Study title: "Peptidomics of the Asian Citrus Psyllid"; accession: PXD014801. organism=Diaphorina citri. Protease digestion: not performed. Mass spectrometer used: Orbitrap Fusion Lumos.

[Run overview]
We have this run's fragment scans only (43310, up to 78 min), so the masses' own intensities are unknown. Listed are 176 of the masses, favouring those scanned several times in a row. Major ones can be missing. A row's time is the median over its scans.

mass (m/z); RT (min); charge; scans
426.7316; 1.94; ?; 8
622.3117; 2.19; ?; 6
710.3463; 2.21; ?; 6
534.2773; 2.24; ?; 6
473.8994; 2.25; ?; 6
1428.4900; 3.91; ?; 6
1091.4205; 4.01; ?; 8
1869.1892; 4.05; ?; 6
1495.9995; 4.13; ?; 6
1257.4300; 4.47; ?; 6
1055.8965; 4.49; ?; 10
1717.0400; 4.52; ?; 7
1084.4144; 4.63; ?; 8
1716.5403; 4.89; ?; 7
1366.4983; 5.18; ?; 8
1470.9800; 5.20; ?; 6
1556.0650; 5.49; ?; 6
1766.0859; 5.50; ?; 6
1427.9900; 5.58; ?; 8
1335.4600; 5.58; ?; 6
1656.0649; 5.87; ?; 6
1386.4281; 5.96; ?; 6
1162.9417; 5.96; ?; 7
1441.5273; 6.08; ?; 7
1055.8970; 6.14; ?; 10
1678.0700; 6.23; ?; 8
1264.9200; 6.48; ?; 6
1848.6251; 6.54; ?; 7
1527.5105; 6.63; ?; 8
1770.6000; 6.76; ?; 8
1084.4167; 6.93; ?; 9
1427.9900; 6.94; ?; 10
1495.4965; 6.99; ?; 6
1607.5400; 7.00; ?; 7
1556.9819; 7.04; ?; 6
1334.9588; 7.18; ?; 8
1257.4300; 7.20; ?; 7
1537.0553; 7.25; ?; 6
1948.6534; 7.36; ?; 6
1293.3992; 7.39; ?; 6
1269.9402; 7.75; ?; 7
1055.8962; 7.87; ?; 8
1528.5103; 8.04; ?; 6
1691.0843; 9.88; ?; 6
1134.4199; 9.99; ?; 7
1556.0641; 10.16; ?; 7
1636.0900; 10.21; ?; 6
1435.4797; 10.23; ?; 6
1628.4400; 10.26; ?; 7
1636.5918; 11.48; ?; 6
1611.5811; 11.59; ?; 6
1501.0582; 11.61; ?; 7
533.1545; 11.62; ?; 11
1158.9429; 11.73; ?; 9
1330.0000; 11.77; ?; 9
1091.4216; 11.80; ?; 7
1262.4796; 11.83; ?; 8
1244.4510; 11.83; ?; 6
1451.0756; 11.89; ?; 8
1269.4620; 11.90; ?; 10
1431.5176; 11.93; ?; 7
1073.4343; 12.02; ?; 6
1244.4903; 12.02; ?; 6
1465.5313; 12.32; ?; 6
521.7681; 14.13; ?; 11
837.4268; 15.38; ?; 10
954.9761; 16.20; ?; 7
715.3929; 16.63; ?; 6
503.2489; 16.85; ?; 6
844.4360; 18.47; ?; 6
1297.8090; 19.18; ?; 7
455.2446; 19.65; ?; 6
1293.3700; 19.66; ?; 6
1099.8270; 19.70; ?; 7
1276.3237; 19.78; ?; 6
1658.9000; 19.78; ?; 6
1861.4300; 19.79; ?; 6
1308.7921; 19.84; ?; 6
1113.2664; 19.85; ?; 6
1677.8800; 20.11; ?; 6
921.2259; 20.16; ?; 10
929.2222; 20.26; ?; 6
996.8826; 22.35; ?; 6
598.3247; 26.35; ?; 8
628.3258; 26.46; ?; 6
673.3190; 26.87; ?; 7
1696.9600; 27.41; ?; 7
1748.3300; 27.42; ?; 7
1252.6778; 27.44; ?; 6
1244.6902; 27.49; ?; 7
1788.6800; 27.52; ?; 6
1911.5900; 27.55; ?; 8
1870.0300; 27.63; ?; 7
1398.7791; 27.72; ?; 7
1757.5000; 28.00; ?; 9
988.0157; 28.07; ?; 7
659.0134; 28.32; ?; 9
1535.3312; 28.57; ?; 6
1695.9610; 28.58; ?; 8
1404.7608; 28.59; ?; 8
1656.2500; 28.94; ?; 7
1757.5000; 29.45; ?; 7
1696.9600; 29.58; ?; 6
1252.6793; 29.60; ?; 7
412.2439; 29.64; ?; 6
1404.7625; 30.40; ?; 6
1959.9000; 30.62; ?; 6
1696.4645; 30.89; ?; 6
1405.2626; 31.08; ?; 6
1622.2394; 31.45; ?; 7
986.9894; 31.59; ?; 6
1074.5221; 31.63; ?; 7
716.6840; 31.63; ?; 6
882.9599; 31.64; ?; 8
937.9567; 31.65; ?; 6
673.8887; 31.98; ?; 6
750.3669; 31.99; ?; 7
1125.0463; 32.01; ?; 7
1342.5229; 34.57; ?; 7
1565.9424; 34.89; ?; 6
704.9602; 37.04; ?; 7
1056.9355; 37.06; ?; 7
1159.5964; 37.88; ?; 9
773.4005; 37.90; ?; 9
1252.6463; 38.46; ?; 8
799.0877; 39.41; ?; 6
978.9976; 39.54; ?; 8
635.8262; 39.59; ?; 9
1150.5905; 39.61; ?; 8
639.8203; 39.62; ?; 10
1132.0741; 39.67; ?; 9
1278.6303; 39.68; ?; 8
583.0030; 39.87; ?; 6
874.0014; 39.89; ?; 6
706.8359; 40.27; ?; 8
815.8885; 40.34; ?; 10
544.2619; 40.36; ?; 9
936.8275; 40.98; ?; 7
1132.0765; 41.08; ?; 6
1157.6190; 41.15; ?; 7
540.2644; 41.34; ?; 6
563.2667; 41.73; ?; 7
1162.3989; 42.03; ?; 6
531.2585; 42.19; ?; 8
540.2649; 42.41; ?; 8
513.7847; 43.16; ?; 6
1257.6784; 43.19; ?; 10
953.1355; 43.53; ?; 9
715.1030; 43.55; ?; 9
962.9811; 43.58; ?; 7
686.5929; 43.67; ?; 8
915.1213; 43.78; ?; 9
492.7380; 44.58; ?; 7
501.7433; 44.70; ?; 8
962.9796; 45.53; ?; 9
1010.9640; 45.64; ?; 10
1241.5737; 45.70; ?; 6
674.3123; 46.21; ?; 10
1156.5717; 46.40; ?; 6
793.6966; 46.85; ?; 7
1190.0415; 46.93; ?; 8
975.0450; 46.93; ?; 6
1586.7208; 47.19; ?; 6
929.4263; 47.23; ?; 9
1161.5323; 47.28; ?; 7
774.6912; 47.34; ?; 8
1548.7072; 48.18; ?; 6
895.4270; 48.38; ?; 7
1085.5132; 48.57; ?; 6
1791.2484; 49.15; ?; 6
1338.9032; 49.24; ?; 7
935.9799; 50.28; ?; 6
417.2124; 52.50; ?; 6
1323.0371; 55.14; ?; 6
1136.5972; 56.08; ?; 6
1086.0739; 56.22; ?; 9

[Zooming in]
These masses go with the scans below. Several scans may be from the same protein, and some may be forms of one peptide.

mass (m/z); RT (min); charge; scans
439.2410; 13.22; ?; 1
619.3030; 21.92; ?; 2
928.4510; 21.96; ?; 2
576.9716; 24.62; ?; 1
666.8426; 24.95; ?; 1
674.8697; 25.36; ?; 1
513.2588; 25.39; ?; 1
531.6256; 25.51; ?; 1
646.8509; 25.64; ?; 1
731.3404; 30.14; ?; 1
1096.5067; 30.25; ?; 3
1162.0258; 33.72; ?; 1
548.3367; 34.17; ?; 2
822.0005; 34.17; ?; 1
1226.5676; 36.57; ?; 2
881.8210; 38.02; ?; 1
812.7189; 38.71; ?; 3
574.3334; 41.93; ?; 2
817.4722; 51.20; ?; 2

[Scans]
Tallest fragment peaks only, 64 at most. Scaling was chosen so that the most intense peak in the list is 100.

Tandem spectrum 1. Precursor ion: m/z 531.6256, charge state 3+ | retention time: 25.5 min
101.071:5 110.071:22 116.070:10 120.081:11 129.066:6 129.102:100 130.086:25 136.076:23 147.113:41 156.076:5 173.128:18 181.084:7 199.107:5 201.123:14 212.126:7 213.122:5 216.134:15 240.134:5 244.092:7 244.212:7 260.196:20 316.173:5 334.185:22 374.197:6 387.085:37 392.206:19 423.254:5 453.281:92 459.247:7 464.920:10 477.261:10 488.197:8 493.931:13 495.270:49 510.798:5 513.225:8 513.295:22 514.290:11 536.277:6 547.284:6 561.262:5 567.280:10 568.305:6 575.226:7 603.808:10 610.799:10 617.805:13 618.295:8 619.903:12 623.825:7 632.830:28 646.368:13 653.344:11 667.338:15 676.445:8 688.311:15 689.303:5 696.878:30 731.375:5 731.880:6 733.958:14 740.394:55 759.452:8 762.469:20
Proposed sequence: LSKEDDVRQYVIK
Assignment confidence: 0.99
Close rivals: none
Protein: Small ribosomal subunit protein eS6 (LOC103506970, A0A3Q0INC1)
Peak assignments:
Imm-Q: 101.071
y(1)-H2O: 129.102
y(1)-NH3: 130.086
Imm-Y: 136.076
y(1): 147.113
a(2): 173.128
b(2): 201.123
internal SK: 216.134
y(2): 260.196
y(7) 2+: 453.281
y(11) 3+: 464.920
internal KEDD: 488.197
y(12) 3+: 493.931
y(8) 2+: 510.798
b(9) 2+: 536.277
y(9) 2+: 568.305
b(10) 2+: 617.805
y(10)-H2O 2+: 623.825
y(10) 2+: 632.830
b(11) 2+: 667.338
b(6): 688.311
y(11) 2+: 696.878
y(12)-NH3 2+: 731.880
y(12) 2+: 740.394

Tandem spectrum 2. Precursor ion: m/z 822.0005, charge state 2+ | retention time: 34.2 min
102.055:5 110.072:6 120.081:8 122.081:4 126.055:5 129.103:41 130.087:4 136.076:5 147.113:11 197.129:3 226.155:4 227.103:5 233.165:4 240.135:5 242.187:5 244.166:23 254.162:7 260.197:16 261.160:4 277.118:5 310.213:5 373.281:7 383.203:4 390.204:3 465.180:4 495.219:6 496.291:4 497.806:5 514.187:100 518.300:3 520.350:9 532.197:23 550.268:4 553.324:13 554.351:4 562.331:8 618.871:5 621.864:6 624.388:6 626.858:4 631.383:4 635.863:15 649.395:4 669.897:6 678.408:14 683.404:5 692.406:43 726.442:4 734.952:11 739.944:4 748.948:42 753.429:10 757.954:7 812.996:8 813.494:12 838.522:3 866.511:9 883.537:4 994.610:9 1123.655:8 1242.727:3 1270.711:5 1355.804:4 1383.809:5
Proposed sequence: PREIKEIKEFLLK
Assignment confidence: 0.99
Close rivals: none
Protein: Large ribosomal subunit protein eL38 (LOC103514770, A0A1S3DAN0)
Peak assignments:
Imm-E: 102.055
Imm-F: 120.081
y(1)-H2O: 129.103
y(1)-NH3: 130.087
y(1): 147.113
internal FL-CO: 233.165
y(2)-H2O: 242.187
b(2): 254.162
y(2): 260.197
internal FL: 261.160
internal EF: 277.118
y(3): 373.281
b(3): 383.203
internal EFL: 390.204
b(4): 496.291
b(8) 2+: 497.806
internal IKEF: 518.300
y(4): 520.350
b(9)-H2O 2+: 553.324
b(9) 2+: 562.331
b(5): 624.388
b(10)-H2O 2+: 626.858
y(5)-H2O: 631.383
b(10) 2+: 635.863
y(5): 649.395
b(11)-H2O 2+: 683.404
b(11) 2+: 692.406
b(12)-H2O 2+: 739.944
b(12) 2+: 748.948
b(6): 753.429
parent-H2O 2+: 812.996
parent-NH3 2+: 813.494
a(7): 838.522
b(7): 866.511
b(8): 994.610
b(9): 1123.655
a(10): 1242.727
b(10): 1270.711
a(11): 1355.804
b(11): 1383.809

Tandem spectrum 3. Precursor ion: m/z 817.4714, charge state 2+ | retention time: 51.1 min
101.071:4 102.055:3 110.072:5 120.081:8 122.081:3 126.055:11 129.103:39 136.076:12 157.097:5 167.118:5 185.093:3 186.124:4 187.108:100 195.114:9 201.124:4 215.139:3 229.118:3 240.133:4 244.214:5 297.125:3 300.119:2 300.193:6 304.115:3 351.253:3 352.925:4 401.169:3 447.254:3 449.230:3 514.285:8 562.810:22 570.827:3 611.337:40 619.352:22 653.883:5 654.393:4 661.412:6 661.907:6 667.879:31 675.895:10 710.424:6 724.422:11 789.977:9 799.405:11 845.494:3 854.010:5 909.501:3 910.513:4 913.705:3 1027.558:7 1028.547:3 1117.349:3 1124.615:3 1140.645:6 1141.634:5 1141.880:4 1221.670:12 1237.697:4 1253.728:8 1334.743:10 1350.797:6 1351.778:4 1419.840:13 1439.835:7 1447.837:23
Proposed sequence: PPPVIRTPFTDLLPA
Assignment confidence: 0.90
Close rivals: none
Protein: Uncharacterized protein LOC103512374 (LOC103512376, A0A1S4EFQ3)
Peak assignments:
Imm-F: 120.081
a(2): 167.118
y(2): 187.108
b(2): 195.114
internal DL-CO: 201.124
internal DL: 229.118
y(3): 300.193
b(11) 2+: 611.337
b(12) 2+: 667.879
b(13) 2+: 724.422
b(11): 1221.670
b(12): 1334.743
a(13): 1419.840
y(13): 1439.835
b(13): 1447.837

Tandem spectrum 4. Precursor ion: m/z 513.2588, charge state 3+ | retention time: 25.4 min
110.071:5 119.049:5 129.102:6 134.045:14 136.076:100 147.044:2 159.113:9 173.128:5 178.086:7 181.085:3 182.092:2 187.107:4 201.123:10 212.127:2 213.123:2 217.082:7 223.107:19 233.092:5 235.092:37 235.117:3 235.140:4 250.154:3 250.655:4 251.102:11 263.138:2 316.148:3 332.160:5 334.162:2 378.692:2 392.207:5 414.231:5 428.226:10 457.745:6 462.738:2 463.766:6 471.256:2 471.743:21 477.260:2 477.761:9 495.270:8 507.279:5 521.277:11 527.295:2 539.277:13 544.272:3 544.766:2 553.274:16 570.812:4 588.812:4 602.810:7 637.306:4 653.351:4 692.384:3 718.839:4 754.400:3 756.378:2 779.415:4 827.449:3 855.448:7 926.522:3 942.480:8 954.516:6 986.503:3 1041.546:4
Proposed sequence: QLTQNVNGSYVVES
Assignment confidence: 0.80
Close rivals: none
Protein: Pecanex-like protein (LOC103520860, A0A3Q0JLD5), if the peptide is right
Peak assignments:
Imm-Y: 136.076
y(2)-H2O: 217.082
y(2): 235.092
y(3)-H2O: 316.148
y(3): 334.162
b(4): 471.256
b(8): 855.448
b(9): 942.480

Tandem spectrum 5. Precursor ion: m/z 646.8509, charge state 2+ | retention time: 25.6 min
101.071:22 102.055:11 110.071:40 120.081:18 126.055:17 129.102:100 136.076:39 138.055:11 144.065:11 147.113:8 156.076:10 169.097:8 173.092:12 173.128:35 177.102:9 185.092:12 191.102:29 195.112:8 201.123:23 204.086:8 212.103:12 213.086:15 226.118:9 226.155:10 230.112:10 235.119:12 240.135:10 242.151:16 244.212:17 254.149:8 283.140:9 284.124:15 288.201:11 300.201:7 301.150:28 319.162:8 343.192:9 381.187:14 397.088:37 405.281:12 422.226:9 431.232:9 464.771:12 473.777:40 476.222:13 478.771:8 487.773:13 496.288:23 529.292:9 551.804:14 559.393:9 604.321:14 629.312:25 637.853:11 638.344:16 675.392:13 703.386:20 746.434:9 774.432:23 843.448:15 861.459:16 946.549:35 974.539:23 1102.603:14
Proposed sequence: GFRDKVASLQTA
Assignment confidence: 0.99
Close rivals: none
Protein: AT (A0A2U9PG07)
Peak assignments:
Imm-Q: 101.071
Imm-F: 120.081
y(2)-H2O: 173.092
a(2): 177.102
y(2): 191.102
y(3)-H2O: 301.150
y(3): 319.162
b(3)-H2O: 343.192
b(8)-H2O 2+: 422.226
b(8) 2+: 431.232
b(4): 476.222
b(9)-H2O 2+: 478.771
b(9) 2+: 487.773
b(10) 2+: 551.804
b(5): 604.321
parent-H2O 2+: 637.853
parent-NH3 2+: 638.344
a(6): 675.392
b(6): 703.386
a(7): 746.434
b(7): 774.432
b(8)-H2O: 843.448
b(8): 861.459
a(9): 946.549
b(9): 974.539
b(10): 1102.603

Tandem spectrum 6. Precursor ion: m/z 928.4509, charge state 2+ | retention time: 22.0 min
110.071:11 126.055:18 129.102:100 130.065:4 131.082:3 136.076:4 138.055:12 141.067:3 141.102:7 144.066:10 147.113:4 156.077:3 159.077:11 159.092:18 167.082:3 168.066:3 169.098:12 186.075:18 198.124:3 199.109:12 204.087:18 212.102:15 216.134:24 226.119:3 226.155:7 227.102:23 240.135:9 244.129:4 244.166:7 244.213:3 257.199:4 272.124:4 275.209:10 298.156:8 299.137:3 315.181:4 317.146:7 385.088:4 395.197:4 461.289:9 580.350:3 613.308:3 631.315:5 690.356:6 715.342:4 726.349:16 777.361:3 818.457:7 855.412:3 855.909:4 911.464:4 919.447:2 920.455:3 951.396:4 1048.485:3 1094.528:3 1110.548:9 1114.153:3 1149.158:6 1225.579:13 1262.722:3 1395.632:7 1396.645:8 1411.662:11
Proposed sequence: GTASKWDYEKNDWKK
Assignment confidence: 0.99
Close rivals: none
Protein: Cytochrome c oxidase subunit 4 (LOC103509664, A0A1S3D1T5)
Peak assignments:
y(1)-H2O: 129.102
a(2): 131.082
Imm-Y: 136.076
b(2)-H2O: 141.067
y(1): 147.113
b(2): 159.077
Imm-W: 159.092
b(3)-H2O: 212.102
y(2)-H2O: 257.199
y(2): 275.209
b(4)-H2O: 299.137
b(4): 317.146
y(3): 461.289
y(9) 2+: 613.308
b(6): 631.315
y(5): 690.356
y(6): 818.457
b(14) 2+: 855.412
b(14) 2+ isotope: 855.909
parent-H2O 2+: 919.447
y(8): 1110.548
y(9): 1225.579
b(12): 1395.632
b(12) isotope: 1396.645
y(10): 1411.662

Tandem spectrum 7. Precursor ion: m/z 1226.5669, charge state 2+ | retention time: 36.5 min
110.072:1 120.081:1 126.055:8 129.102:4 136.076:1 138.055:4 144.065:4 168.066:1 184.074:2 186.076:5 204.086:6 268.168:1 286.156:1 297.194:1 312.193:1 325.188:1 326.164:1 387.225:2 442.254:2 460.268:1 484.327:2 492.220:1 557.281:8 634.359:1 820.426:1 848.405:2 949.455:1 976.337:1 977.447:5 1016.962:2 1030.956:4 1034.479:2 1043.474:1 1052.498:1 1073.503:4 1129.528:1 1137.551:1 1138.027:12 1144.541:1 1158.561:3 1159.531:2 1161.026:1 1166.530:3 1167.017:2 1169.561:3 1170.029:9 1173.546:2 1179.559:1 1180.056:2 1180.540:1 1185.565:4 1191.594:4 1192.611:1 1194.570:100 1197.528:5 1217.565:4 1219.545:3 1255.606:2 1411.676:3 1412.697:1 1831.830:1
Proposed sequence: VWRDGAYEGYPSYGSSERLM[+15.9949]I
Assignment confidence: 0.99
Close rivals: none
Protein: Uncharacterized protein LOC103523241 (LOC103523241, A0A1S3DSU7)
Peak assignments:
Imm-Y: 136.076
b(2): 286.156
b(3): 442.254
y(4)-CH4SO: 484.327
b(4): 557.281
b(7): 848.405
a(8): 949.455
b(8): 977.447
b(18) 2+: 1030.956
b(9): 1034.479
y(10): 1158.561
b(20) 2+: 1161.026
y(11)-CH4SO: 1191.594
parent-CH4SO 2+: 1194.570
b(10): 1197.528
parent-H2O 2+: 1217.565
y(11): 1255.606

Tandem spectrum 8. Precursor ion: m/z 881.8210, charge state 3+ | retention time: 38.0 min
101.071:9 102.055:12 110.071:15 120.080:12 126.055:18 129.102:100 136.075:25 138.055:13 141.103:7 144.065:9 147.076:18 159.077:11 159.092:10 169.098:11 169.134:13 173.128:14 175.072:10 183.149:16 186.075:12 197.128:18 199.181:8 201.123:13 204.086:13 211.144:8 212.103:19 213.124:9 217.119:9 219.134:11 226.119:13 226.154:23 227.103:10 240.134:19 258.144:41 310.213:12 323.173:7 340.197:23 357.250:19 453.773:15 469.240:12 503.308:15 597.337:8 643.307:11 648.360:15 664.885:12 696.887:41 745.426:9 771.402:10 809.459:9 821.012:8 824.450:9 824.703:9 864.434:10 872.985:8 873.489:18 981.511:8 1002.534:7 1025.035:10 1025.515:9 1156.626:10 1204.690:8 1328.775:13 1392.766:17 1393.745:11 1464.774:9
Proposed sequence: SSPNKEKPVIVMEQSPRLYKLLS
Assignment confidence: 0.90
Close rivals: none
Protein: Neuropeptide CCH1 (A0A2U9PFQ1)
Peak assignments:
Imm-Q: 101.071
Imm-E: 102.055
Imm-Y: 136.075
a(2): 147.076
b(2): 175.072
y(2)-H2O: 201.123
y(2): 219.134
b(6): 643.307
b(7): 771.402
b(18)-NH3 2+: 1002.534
b(20) 2+: 1156.626
y(10): 1204.690
y(12): 1464.774

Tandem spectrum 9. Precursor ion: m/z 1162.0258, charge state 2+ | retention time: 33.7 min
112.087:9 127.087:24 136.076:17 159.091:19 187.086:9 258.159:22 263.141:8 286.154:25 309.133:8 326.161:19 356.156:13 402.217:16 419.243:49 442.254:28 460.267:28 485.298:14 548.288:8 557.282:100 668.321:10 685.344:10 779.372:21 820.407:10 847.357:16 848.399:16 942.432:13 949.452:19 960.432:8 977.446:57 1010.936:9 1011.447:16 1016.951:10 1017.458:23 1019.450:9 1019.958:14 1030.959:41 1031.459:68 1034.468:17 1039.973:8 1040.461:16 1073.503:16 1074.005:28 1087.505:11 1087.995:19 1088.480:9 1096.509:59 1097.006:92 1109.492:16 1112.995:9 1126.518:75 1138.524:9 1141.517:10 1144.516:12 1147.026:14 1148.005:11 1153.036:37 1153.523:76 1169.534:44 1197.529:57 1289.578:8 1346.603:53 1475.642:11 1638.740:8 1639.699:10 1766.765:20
Against scan 7, this peptide measures about 129.08 Da lighter. Recurring here: scan 7's b(2), b(3), b(4), b(7), b(8), b(9), b(10) and b(18) 2+. Shifted by that mass: that scan's y(11) to 1126.518 (y(10) here).
Proposed sequence: VWRDGAYEGYPSYGSSERLM
Assignment confidence: 0.99
Close rivals: none
Protein: Uncharacterized protein LOC103523241 (LOC103523241, A0A1S3DSU7)
Peak assignments:
Imm-R-NH3: 112.087
Imm-Y: 136.076
Imm-W: 159.091
a(2): 258.159
y(2): 263.141
b(2): 286.154
y(3)-NH3: 402.217
y(3): 419.243
b(3): 442.254
y(4): 548.288
b(4): 557.282
b(6)-NH3: 668.321
b(6): 685.344
y(7): 779.372
a(7): 820.407
b(7): 848.399
y(8): 942.432
a(8): 949.452
b(8): 977.446
y(18)-NH3 2+: 1010.936
y(9)-H2O: 1011.447
y(18) 2+: 1019.450
y(18) 2+ isotope: 1019.958
b(18) 2+: 1030.959
b(18) 2+ isotope: 1031.459
b(9): 1034.468
b(19) 2+: 1087.505
y(10)-NH3: 1109.492
y(10): 1126.518
parent-NH3 2+: 1153.523
a(10): 1169.534
b(10): 1197.529
y(11): 1289.578
y(12): 1346.603
y(13): 1475.642
y(16): 1766.765

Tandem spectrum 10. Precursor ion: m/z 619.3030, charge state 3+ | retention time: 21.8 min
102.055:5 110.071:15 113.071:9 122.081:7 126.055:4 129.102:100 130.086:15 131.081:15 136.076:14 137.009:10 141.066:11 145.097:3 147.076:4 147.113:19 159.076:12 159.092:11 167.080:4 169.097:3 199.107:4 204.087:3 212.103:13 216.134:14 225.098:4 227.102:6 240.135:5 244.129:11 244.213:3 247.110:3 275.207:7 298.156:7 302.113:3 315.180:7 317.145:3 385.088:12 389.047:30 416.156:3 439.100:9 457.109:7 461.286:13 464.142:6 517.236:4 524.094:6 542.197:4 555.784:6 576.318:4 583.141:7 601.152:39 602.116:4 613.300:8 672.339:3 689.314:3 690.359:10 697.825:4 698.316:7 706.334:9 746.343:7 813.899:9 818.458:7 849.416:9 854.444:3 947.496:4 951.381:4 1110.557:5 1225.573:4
Same neutral mass as scan 6, at another charge and at about the same time. Recurring here: scan 6's y(1), y(2), y(3), y(5), y(6), y(8), y(9) and y(9) 2+.
Proposed sequence: GTASKWDYEKNDWKK
Assignment confidence: 0.99
Close rivals: none
Protein: Cytochrome c oxidase subunit 4 (LOC103509664, A0A1S3D1T5)
Peak assignments:
Imm-E: 102.055
y(1)-H2O: 129.102
y(1)-NH3: 130.086
a(2): 131.081
Imm-Y: 136.076
b(2)-H2O: 141.066
y(1): 147.113
b(2): 159.076
Imm-W: 159.092
b(3)-H2O: 212.103
y(2): 275.207
b(4): 317.145
internal NDW: 416.156
y(3): 461.286
internal SKWD: 517.236
y(8) 2+: 555.784
y(4): 576.318
y(9) 2+: 613.300
y(5)-H2O: 672.339
b(12)-H2O 2+: 689.314
y(5): 690.359
y(10)-NH3 2+: 697.825
b(12) 2+: 698.316
y(10) 2+: 706.334
b(7): 746.343
y(12) 2+: 813.899
y(6): 818.458
y(13) 2+: 849.416
y(7): 947.496
y(8): 1110.557
y(9): 1225.573

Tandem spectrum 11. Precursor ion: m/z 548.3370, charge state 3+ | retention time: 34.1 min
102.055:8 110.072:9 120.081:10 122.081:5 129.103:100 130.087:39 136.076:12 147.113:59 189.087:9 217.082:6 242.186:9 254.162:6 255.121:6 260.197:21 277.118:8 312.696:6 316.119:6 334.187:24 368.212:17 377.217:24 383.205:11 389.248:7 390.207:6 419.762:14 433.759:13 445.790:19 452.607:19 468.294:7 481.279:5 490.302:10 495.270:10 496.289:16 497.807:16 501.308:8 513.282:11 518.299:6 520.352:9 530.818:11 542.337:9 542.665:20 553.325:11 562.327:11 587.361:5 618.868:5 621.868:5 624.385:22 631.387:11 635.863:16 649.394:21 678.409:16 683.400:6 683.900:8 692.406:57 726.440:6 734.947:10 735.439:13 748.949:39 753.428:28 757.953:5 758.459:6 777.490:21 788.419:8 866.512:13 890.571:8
Same neutral mass as scan 2, at another charge and at about the same time. Recurring here: that scan's b(9) 2+, b(10) 2+, b(11) 2+, b(12) 2+, y(1), y(2), y(4) and y(5).
Proposed sequence: PREIKEIKEFLLK
Assignment confidence: 0.99
Close rivals: none
Protein: Large ribosomal subunit protein eL38 (LOC103514770, A0A1S3DAN0)
Peak assignments:
Imm-E: 102.055
Imm-F: 120.081
y(1)-H2O: 129.103
y(1)-NH3: 130.087
y(1): 147.113
y(2)-H2O: 242.186
b(2): 254.162
y(2): 260.197
internal EF: 277.118
b(5) 2+: 312.696
b(6)-H2O 2+: 368.212
b(6) 2+: 377.217
b(3): 383.205
y(6) 2+: 389.248
b(7) 2+: 433.759
y(7) 2+: 445.790
a(4): 468.294
b(4): 496.289
b(8) 2+: 497.807
y(8)-H2O 2+: 501.308
internal IKEF: 518.299
y(4): 520.352
parent-H2O 3+: 542.337
parent-NH3 3+: 542.665
b(9)-H2O 2+: 553.325
b(9) 2+: 562.327
b(5): 624.385
y(5)-H2O: 631.387
b(10) 2+: 635.863
y(5): 649.394
b(11)-H2O 2+: 683.400
b(11)-H2O 2+ isotope: 683.900
b(11) 2+: 692.406
b(12) 2+: 748.949
b(6): 753.428
y(6): 777.490
b(7): 866.512
y(7): 890.571

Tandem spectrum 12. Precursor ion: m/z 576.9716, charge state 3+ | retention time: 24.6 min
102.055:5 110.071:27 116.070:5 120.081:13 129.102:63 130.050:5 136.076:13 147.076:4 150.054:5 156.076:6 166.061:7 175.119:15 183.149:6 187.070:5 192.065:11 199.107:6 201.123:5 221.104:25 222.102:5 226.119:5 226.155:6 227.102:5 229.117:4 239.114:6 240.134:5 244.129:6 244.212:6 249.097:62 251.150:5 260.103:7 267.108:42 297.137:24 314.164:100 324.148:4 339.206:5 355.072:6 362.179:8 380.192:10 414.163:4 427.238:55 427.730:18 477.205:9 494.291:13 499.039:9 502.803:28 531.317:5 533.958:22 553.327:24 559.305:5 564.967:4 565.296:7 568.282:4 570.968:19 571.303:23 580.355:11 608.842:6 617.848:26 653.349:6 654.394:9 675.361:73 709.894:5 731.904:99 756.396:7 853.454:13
Proposed sequence: EHLDETPPRPTPALR
Assignment confidence: 0.99
Close rivals: none
Protein: Uncharacterized protein LOC103506515 (LOC103506515, A0A3Q0IRV1)
Peak assignments:
a(1): 102.055
Imm-H: 110.071
y(1): 175.119
internal TP: 199.107
internal LD-CO: 201.123
internal LD: 229.117
a(2): 239.114
b(2)-H2O: 249.097
internal HL: 251.150
b(2): 267.108
b(3)-H2O: 362.179
b(3): 380.192
b(4)-H2O: 477.205
y(9)-NH3 2+: 494.291
y(9) 2+: 502.803
y(14) 3+: 533.958
y(10) 2+: 553.327
parent-H2O 3+: 570.968
parent-H2O 3+ isotope: 571.303
y(11)-H2O 2+: 608.842
y(11) 2+: 617.848
y(6): 654.394
y(12) 2+: 675.361
y(13) 2+: 731.904

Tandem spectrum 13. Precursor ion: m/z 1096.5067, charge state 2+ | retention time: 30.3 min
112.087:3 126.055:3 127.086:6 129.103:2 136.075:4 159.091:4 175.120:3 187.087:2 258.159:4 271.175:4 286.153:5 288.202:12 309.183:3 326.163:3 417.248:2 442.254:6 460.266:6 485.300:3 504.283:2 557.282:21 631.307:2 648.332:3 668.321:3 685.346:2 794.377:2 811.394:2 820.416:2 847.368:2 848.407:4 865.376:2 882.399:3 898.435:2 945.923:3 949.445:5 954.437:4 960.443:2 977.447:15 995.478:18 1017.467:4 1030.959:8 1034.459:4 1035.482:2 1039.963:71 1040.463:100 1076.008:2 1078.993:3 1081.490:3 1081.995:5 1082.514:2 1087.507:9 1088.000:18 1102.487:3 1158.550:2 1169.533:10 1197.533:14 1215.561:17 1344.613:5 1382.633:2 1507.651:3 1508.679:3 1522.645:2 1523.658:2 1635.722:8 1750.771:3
Compared with scan 9, the neutral mass is about 131.04 Da lighter. Recurring here: that scan's b(3), b(4), b(6), b(7), b(8), b(9), b(10) and b(18) 2+. Moved by the same mass: scan 9's y(3) to 288.202 (y(2) here), y(4) to 417.248 (y(3) here), y(7) to 648.332 (y(6) here), y(8) to 811.394 (y(7) here), y(10) to 995.478 (y(9) here).
Proposed sequence: VWRDGAYEGYPSYGSSERL
Assignment confidence: 0.99
Close rivals: none
Protein: Uncharacterized protein LOC103523241 (LOC103523241, A0A1S3DSU7)
Peak assignments:
Imm-R-NH3: 112.087
Imm-Y: 136.075
Imm-W: 159.091
a(2): 258.159
y(2)-NH3: 271.175
b(2): 286.153
y(2): 288.202
y(3): 417.248
b(3): 442.254
y(4): 504.283
b(4): 557.282
y(6)-NH3: 631.307
y(6): 648.332
b(6)-NH3: 668.321
b(6): 685.346
y(7)-NH3: 794.377
y(7): 811.394
a(7): 820.416
b(7): 848.407
y(8): 898.435
b(8): 977.447
y(9): 995.478
b(18) 2+: 1030.959
b(9): 1034.459
parent-H2O 2+: 1087.507
parent-NH3 2+: 1088.000
y(10): 1158.550
a(10): 1169.533
b(10): 1197.533
y(11): 1215.561
y(12): 1344.613
y(13): 1507.651
y(15): 1635.722
y(16): 1750.771

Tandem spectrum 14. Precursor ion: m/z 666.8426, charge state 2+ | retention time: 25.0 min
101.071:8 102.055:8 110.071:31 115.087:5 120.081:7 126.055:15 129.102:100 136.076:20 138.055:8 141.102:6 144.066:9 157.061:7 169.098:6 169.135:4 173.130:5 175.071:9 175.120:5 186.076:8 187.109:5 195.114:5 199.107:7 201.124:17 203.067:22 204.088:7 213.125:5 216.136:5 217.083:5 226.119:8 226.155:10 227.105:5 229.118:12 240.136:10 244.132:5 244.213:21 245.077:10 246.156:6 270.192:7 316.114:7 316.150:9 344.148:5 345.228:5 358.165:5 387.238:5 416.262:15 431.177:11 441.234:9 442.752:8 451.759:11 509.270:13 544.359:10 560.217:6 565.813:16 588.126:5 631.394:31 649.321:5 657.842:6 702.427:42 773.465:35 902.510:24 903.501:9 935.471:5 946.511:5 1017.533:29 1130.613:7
Proposed sequence: SDLDEAASKAVRA
Assignment confidence: 0.99
Close rivals: none
Protein: Succinyl-CoA synthetase beta chain (LOC103514852, A0A1S3DC67)
Peak assignments:
Imm-E: 102.055
a(2): 175.071
internal DL-CO: 201.124
b(2): 203.067
internal SK: 216.136
internal DE-CO: 217.083
internal DL: 229.118
internal DE: 245.077
y(2): 246.156
internal DEA: 316.114
b(3): 316.150
internal DLD: 344.148
y(3): 345.228
y(8) 2+: 387.238
y(4): 416.262
b(4): 431.177
y(9)-H2O 2+: 442.752
y(9) 2+: 451.759
y(10) 2+: 509.270
y(5): 544.359
b(5): 560.217
y(11) 2+: 565.813
y(6): 631.394
parent-H2O 2+: 657.842
y(7): 702.427
y(8): 773.465
y(9): 902.510
y(10): 1017.533
y(11): 1130.613

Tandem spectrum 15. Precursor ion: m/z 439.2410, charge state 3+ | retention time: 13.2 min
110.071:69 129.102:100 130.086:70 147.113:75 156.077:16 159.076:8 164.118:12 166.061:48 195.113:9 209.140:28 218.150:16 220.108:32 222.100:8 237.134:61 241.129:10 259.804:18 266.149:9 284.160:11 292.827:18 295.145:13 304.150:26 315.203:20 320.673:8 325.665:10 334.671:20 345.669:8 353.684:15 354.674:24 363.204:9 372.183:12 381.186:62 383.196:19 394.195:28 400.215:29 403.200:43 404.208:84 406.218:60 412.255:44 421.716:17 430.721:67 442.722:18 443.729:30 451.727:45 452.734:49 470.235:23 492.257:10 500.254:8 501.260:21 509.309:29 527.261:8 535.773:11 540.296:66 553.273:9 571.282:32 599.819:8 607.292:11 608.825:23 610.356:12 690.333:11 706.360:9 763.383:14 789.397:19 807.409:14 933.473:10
Proposed sequence: VHTRPDTPPPAK
Assignment confidence: 0.99
Close rivals: none
Protein: Ornithine aminotransferase (LOC103507688, A0A3Q0IPS2)
Peak assignments:
Imm-H: 110.071
y(1)-H2O: 129.102
y(1)-NH3: 130.086
y(1): 147.113
internal PP: 195.113
a(2): 209.140
y(2): 218.150
b(2): 237.134
internal PPA: 266.149
y(3): 315.203
b(6) 2+: 353.684
internal PPPA: 363.204
b(7) 2+: 404.208
y(11) 3+: 406.218
y(4): 412.255
b(8)-H2O 2+: 443.729
b(8) 2+: 452.734
internal TRPD: 470.235
b(9)-H2O 2+: 492.257
b(9) 2+: 501.260
y(5): 509.309
y(10) 2+: 540.296
y(11)-H2O 2+: 599.819
y(11) 2+: 608.825
y(6): 610.356
b(6): 706.360
b(7)-H2O: 789.397
b(7): 807.409

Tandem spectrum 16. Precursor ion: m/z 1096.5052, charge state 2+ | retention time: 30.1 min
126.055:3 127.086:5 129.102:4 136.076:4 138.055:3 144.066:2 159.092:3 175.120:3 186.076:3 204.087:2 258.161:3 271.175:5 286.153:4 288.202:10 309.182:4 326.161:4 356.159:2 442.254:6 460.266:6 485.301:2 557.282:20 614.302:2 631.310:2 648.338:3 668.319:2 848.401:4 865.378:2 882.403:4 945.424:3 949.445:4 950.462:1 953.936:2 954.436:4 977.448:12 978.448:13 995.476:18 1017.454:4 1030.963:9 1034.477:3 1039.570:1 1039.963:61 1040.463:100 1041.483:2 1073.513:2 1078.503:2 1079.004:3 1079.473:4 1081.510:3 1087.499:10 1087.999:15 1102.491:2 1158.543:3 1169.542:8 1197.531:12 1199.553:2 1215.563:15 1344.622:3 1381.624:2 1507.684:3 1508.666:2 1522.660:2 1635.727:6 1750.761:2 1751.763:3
Same precursor as scan 13 and at about the same time. Shared peaks include that scan's y(6), y(9), y(10), y(11), y(12), y(13), y(15) and y(16).
Proposed sequence: VWRDGAYEGYPSYGSSERL
Assignment confidence: 0.99
Close rivals: none
Protein: Uncharacterized protein LOC103523241 (LOC103523241, A0A1S3DSU7)
Peak assignments:
Imm-Y: 136.076
Imm-W: 159.092
a(2): 258.161
y(2)-NH3: 271.175
b(2): 286.153
y(2): 288.202
b(3): 442.254
b(4): 557.282
b(5): 614.302
y(6)-NH3: 631.310
y(6): 648.338
b(6)-NH3: 668.319
b(7): 848.401
y(17)-NH3 2+: 945.424
y(17) 2+: 953.936
y(17) 2+ isotope: 954.436
b(8): 977.448
y(9)-NH3: 978.448
y(9): 995.476
b(9)-NH3: 1017.454
b(18) 2+: 1030.963
b(9): 1034.477
parent-H2O 2+: 1087.499
parent-NH3 2+: 1087.999
y(10): 1158.543
a(10): 1169.542
b(10): 1197.531
y(11): 1215.563
y(12): 1344.622
b(12): 1381.624
y(13): 1507.684
y(15): 1635.727
y(16): 1750.761
y(16) isotope: 1751.763

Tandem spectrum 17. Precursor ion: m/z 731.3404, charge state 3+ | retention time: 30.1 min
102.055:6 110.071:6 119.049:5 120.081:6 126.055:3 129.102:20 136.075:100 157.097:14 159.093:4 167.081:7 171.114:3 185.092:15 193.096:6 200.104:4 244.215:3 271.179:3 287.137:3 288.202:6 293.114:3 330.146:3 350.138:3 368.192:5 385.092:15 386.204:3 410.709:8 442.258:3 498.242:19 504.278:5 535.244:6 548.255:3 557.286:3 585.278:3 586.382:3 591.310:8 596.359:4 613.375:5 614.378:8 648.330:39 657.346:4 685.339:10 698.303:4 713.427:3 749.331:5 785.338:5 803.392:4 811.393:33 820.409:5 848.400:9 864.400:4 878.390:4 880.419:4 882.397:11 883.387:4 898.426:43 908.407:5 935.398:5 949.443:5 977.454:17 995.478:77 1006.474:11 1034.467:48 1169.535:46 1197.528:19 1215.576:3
Same neutral mass as scan 13, in a different charge state and at about the same time. Recurring here: scan 13's b(10), y(2), y(4), y(6), y(7), y(8), y(9) and y(11).
Proposed sequence: VWRDGAYEGYPSYGSSERL
Assignment confidence: 0.99
Close rivals: none
Protein: Uncharacterized protein LOC103523241 (LOC103523241, A0A1S3DSU7)
Peak assignments:
Imm-E: 102.055
Imm-Y: 136.075
internal PS-CO: 157.097
Imm-W: 159.093
internal PS-H2O: 167.081
internal PS: 185.092
y(2)-NH3: 271.179
y(2): 288.202
internal YE: 293.114
b(3): 442.258
y(9) 2+: 498.242
y(4): 504.278
b(4): 557.286
y(5): 591.310
y(6): 648.330
a(6): 657.346
b(6): 685.339
y(7): 811.393
a(7): 820.409
b(7): 848.400
y(8)-H2O: 880.419
y(8): 898.426
b(8): 977.454
y(9): 995.478
a(9): 1006.474
b(9): 1034.467
a(10): 1169.535
b(10): 1197.528
y(11): 1215.576

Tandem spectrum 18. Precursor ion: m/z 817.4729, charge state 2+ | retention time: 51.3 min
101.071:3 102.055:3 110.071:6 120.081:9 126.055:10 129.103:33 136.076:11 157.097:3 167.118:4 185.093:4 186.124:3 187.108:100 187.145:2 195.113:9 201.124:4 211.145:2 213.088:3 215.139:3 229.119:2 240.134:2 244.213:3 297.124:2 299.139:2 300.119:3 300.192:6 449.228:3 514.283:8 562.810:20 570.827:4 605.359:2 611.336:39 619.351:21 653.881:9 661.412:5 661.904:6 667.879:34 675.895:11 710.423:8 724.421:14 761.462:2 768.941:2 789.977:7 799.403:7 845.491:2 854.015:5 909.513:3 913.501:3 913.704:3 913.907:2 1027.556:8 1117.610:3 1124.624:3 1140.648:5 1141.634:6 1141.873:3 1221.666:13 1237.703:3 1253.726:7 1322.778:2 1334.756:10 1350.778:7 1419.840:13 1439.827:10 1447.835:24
Same precursor as scan 3 and at about the same time. The peaks in common include scan 3's b(11) 2+, b(12), b(12) 2+, b(13), b(13) 2+, y(2), y(3) and y(13).
Proposed sequence: PPPVIRTPFTDLLPA
Assignment confidence: 0.90
Close rivals: none
Protein: Uncharacterized protein LOC103512374 (LOC103512376, A0A1S4EFQ3)
Peak assignments:
Imm-F: 120.081
a(2): 167.118
y(2): 187.108
b(2): 195.113
internal DL-CO: 201.124
internal LP: 211.145
internal DL: 229.119
y(3): 300.192
b(11) 2+: 611.336
b(12) 2+: 667.879
b(13) 2+: 724.421
b(7): 761.462
y(14) 2+: 768.941
b(11): 1221.666
b(12): 1334.756
a(13): 1419.840
y(13): 1439.827
b(13): 1447.835

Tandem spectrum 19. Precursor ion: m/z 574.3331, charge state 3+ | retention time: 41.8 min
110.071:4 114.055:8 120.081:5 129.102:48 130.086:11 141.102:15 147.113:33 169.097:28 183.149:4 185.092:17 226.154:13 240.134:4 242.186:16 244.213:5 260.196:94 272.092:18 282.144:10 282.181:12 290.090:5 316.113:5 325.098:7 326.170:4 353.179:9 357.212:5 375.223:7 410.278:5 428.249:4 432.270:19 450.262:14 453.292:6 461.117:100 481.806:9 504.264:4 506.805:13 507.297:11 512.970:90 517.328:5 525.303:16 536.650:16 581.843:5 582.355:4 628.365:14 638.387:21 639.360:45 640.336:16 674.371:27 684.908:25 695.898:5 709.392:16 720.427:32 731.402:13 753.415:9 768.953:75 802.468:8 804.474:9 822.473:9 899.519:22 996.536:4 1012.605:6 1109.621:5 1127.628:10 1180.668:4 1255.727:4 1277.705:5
Proposed sequence: [+42.0106]-AAPALKDLPKVAEDLK
Assignment confidence: 0.99
Close rivals: none
Protein: Thymosin beta-like (LOC103524327, A0A1S3DTB0)
Peak assignments:
b(1): 114.055
y(1)-H2O: 129.102
y(1)-NH3: 130.086
internal AP-CO: 141.102
y(1): 147.113
internal AP: 169.097
b(2): 185.092
internal PK: 226.154
internal APA: 240.134
y(2)-H2O: 242.186
y(2): 260.196
b(3): 282.144
internal PAL: 282.181
internal AED: 316.113
internal DLP: 326.170
b(4): 353.179
y(3)-H2O: 357.212
y(3): 375.223
internal PALK: 410.278
internal ALKD: 428.249
y(8) 2+: 450.262
y(4): 504.264
y(9) 2+: 506.805
y(14) 3+: 512.970
internal PALKD: 525.303
y(15) 3+: 536.650
y(11) 2+: 628.365
internal PALKDL: 638.387
y(6): 674.371
y(12) 2+: 684.908
b(7): 709.392
y(13) 2+: 720.427
b(14) 2+: 731.402
y(14) 2+: 768.953
y(7): 802.468
y(15) 2+: 804.474
b(8): 822.473
y(8): 899.519
y(9): 1012.605
y(10)-H2O: 1109.621
y(10): 1127.628
y(11): 1255.727

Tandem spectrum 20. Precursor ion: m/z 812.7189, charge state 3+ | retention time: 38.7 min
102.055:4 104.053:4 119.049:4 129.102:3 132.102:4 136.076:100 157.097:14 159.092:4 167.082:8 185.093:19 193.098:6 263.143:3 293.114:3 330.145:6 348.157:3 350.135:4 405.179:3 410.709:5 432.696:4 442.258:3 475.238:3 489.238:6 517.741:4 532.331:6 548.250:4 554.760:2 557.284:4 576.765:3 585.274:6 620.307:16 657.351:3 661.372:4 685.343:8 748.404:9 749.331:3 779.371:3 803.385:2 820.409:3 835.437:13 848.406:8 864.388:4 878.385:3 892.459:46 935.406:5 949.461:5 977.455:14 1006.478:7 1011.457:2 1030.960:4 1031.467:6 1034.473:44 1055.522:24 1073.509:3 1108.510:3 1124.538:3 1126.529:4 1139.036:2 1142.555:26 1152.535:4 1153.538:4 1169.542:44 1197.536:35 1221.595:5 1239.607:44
Relative to scan 7, this peptide measures about 15.98 Da lighter. Shared peaks include scan 7's b(3), b(4), b(7), b(8), b(9), b(10) and b(18) 2+. Moved by the same mass: scan 7's y(10) to 1142.555, y(11) to 1239.607.
Proposed sequence: VWRDGAYEGYPSYGSSERLMI
Assignment confidence: 0.99
Close rivals: none
Protein: Uncharacterized protein LOC103523241 (LOC103523241, A0A1S3DSU7)
Peak assignments:
Imm-E: 102.055
Imm-M: 104.053
y(1): 132.102
Imm-Y: 136.076
internal PS-CO: 157.097
Imm-W: 159.092
internal PS-H2O: 167.082
internal PS: 185.093
y(2): 263.143
internal YE: 293.114
internal YPS-H2O: 330.145
internal YPS: 348.157
internal YEG: 350.135
internal GYPS: 405.179
b(3): 442.258
b(9) 2+: 517.741
y(4): 532.331
b(4): 557.284
y(11) 2+: 620.307
a(6): 657.351
y(5): 661.372
b(6): 685.343
y(6): 748.404
a(7): 820.409
y(7): 835.437
b(7): 848.406
y(8): 892.459
a(8): 949.461
b(8): 977.455
a(9): 1006.478
b(18) 2+: 1030.960
b(18) 2+ isotope: 1031.467
b(9): 1034.473
y(9): 1055.522
y(10)-H2O: 1124.538
y(10): 1142.555
a(10): 1169.542
b(10): 1197.536
y(11)-H2O: 1221.595
y(11): 1239.607

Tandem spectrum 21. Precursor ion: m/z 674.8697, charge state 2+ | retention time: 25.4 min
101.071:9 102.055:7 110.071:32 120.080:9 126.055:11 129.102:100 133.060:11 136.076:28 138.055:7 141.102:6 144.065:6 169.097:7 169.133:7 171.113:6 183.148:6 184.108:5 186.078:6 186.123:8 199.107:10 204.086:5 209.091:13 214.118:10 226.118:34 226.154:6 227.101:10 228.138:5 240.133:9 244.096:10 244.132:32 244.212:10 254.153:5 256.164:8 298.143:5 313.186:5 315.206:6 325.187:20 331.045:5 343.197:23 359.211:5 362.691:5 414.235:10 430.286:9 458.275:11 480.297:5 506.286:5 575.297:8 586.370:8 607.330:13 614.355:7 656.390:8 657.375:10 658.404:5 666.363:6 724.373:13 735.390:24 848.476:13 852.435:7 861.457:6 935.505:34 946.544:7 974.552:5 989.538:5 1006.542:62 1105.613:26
Proposed sequence: DKVASLQTARNF-[-0.9840]
Assignment confidence: 0.99
Close rivals: none
Protein: AT (A0A2U9PG07)
Peak assignments:
Imm-Q: 101.071
Imm-F: 120.080
internal VA: 171.113
b(2)-H2O: 226.118
b(2)-NH3: 227.101
b(2): 244.132
a(3): 315.206
b(3)-H2O: 325.187
b(3): 343.197
b(4): 414.235
y(4): 506.286
y(5): 607.330
b(6): 614.355
parent-NH3 2+: 666.363
y(6): 735.390
y(7): 848.476
y(8): 935.505
y(9): 1006.542
y(10): 1105.613

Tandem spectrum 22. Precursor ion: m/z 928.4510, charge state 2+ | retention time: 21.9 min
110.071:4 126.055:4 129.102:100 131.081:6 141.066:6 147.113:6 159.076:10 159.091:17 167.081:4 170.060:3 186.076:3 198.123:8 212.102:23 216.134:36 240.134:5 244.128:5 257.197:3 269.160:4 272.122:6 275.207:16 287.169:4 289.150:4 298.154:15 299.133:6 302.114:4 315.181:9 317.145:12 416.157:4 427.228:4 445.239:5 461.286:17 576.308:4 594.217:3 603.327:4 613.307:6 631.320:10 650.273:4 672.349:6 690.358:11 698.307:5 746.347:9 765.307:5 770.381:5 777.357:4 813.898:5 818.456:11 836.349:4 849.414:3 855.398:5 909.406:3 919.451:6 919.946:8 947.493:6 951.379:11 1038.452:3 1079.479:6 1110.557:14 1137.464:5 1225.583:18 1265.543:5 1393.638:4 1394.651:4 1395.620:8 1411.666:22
The same precursor as scan 6 and at about the same time. Shared peaks include that scan's y(1), y(2), y(3), y(5), y(6), y(8), y(9) and y(10).
Proposed sequence: GTASKWDYEKNDWKK
Assignment confidence: 0.99
Close rivals: none
Protein: Cytochrome c oxidase subunit 4 (LOC103509664, A0A1S3D1T5)
Peak assignments:
y(1)-H2O: 129.102
a(2): 131.081
b(2)-H2O: 141.066
y(1): 147.113
b(2): 159.076
Imm-W: 159.091
internal SK-H2O: 198.123
b(3)-H2O: 212.102
internal SK: 216.134
y(2)-H2O: 257.197
internal ASK-H2O: 269.160
y(2): 275.207
internal ASK: 287.169
a(4): 289.150
b(4)-H2O: 299.133
internal WD: 302.114
internal KW: 315.181
b(4): 317.145
internal NDW: 416.157
b(5)-H2O: 427.228
b(5): 445.239
y(3): 461.286
y(4): 576.308
internal WDYE: 594.217
a(6): 603.327
b(6): 631.320
y(5)-H2O: 672.349
y(5): 690.358
b(12) 2+: 698.307
b(7): 746.347
y(11) 2+: 770.381
y(12) 2+: 813.898
y(6): 818.456
y(13) 2+: 849.414
b(14) 2+: 855.398
b(8): 909.406
parent-H2O 2+: 919.451
parent-NH3 2+: 919.946
y(7): 947.493
b(9): 1038.452
y(8): 1110.557
y(9): 1225.583
y(10)-H2O: 1393.638
y(10)-H2O isotope: 1394.651
b(12): 1395.620
y(10): 1411.666

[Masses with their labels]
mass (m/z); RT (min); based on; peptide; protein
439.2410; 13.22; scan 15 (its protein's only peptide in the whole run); VHTRPDTPPPAK; Ornithine aminotransferase (A0A3Q0IPS2) (rests on one peptide)
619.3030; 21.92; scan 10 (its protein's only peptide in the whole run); GTASKWDYEKNDWKK; Cytochrome c oxidase subunit 4 (A0A1S3D1T5) (rests on one peptide)
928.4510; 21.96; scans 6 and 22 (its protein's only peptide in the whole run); GTASKWDYEKNDWKK; Cytochrome c oxidase subunit 4 (A0A1S3D1T5) (rests on one peptide)
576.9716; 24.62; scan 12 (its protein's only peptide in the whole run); EHLDETPPRPTPALR; Uncharacterized protein LOC103506515 (A0A3Q0IRV1) (rests on one peptide)
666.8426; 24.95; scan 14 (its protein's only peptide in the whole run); SDLDEAASKAVRA; Succinyl-CoA synthetase beta chain (A0A1S3DC67) (rests on one peptide)
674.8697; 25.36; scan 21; DKVASLQTARNF-[-0.9840]; AT (A0A2U9PG07)
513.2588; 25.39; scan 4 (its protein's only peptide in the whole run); QLTQNVNGSYVVES (uncertain); Pecanex-like protein (A0A3Q0JLD5), if the peptide is right (rests on one peptide)
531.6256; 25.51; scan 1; LSKEDDVRQYVIK; Small ribosomal subunit protein eS6 (A0A3Q0INC1)
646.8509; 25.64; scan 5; GFRDKVASLQTA; AT (A0A2U9PG07)
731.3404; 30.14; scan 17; VWRDGAYEGYPSYGSSERL; Uncharacterized protein LOC103523241 (A0A1S3DSU7)
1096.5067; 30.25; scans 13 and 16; VWRDGAYEGYPSYGSSERL; Uncharacterized protein LOC103523241 (A0A1S3DSU7)
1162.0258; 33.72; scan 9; VWRDGAYEGYPSYGSSERLM; Uncharacterized protein LOC103523241 (A0A1S3DSU7)
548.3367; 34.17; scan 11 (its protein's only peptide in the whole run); PREIKEIKEFLLK; Large ribosomal subunit protein eL38 (A0A1S3DAN0) (rests on one peptide)
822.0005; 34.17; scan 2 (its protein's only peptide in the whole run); PREIKEIKEFLLK; Large ribosomal subunit protein eL38 (A0A1S3DAN0) (rests on one peptide)
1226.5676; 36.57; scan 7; VWRDGAYEGYPSYGSSERLM[+15.9949]I; Uncharacterized protein LOC103523241 (A0A1S3DSU7)
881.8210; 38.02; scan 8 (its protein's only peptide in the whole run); SSPNKEKPVIVMEQSPRLYKLLS; Neuropeptide CCH1 (A0A2U9PFQ1) (rests on one peptide)
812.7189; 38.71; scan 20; VWRDGAYEGYPSYGSSERLMI; Uncharacterized protein LOC103523241 (A0A1S3DSU7)
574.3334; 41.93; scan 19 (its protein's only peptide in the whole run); [+42.0106]-AAPALKDLPKVAEDLK; Thymosin beta-like (A0A1S3DTB0) (rests on one peptide)
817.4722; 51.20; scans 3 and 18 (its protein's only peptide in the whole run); PPPVIRTPFTDLLPA; Uncharacterized protein LOC103512374 (A0A1S4EFQ3) (rests on one peptide)

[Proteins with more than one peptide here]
- Scans 5 and 21: 2 peptides of AT (A0A2U9PG07). These scans cover residues 45-59 of its 152 residues.
- Scans 7, 9, 13, 16, 17 and 20: 3 peptides of Uncharacterized protein LOC103523241 (LOC103523241, A0A1S3DSU7). These scans cover residues 149-169 of its 336 residues.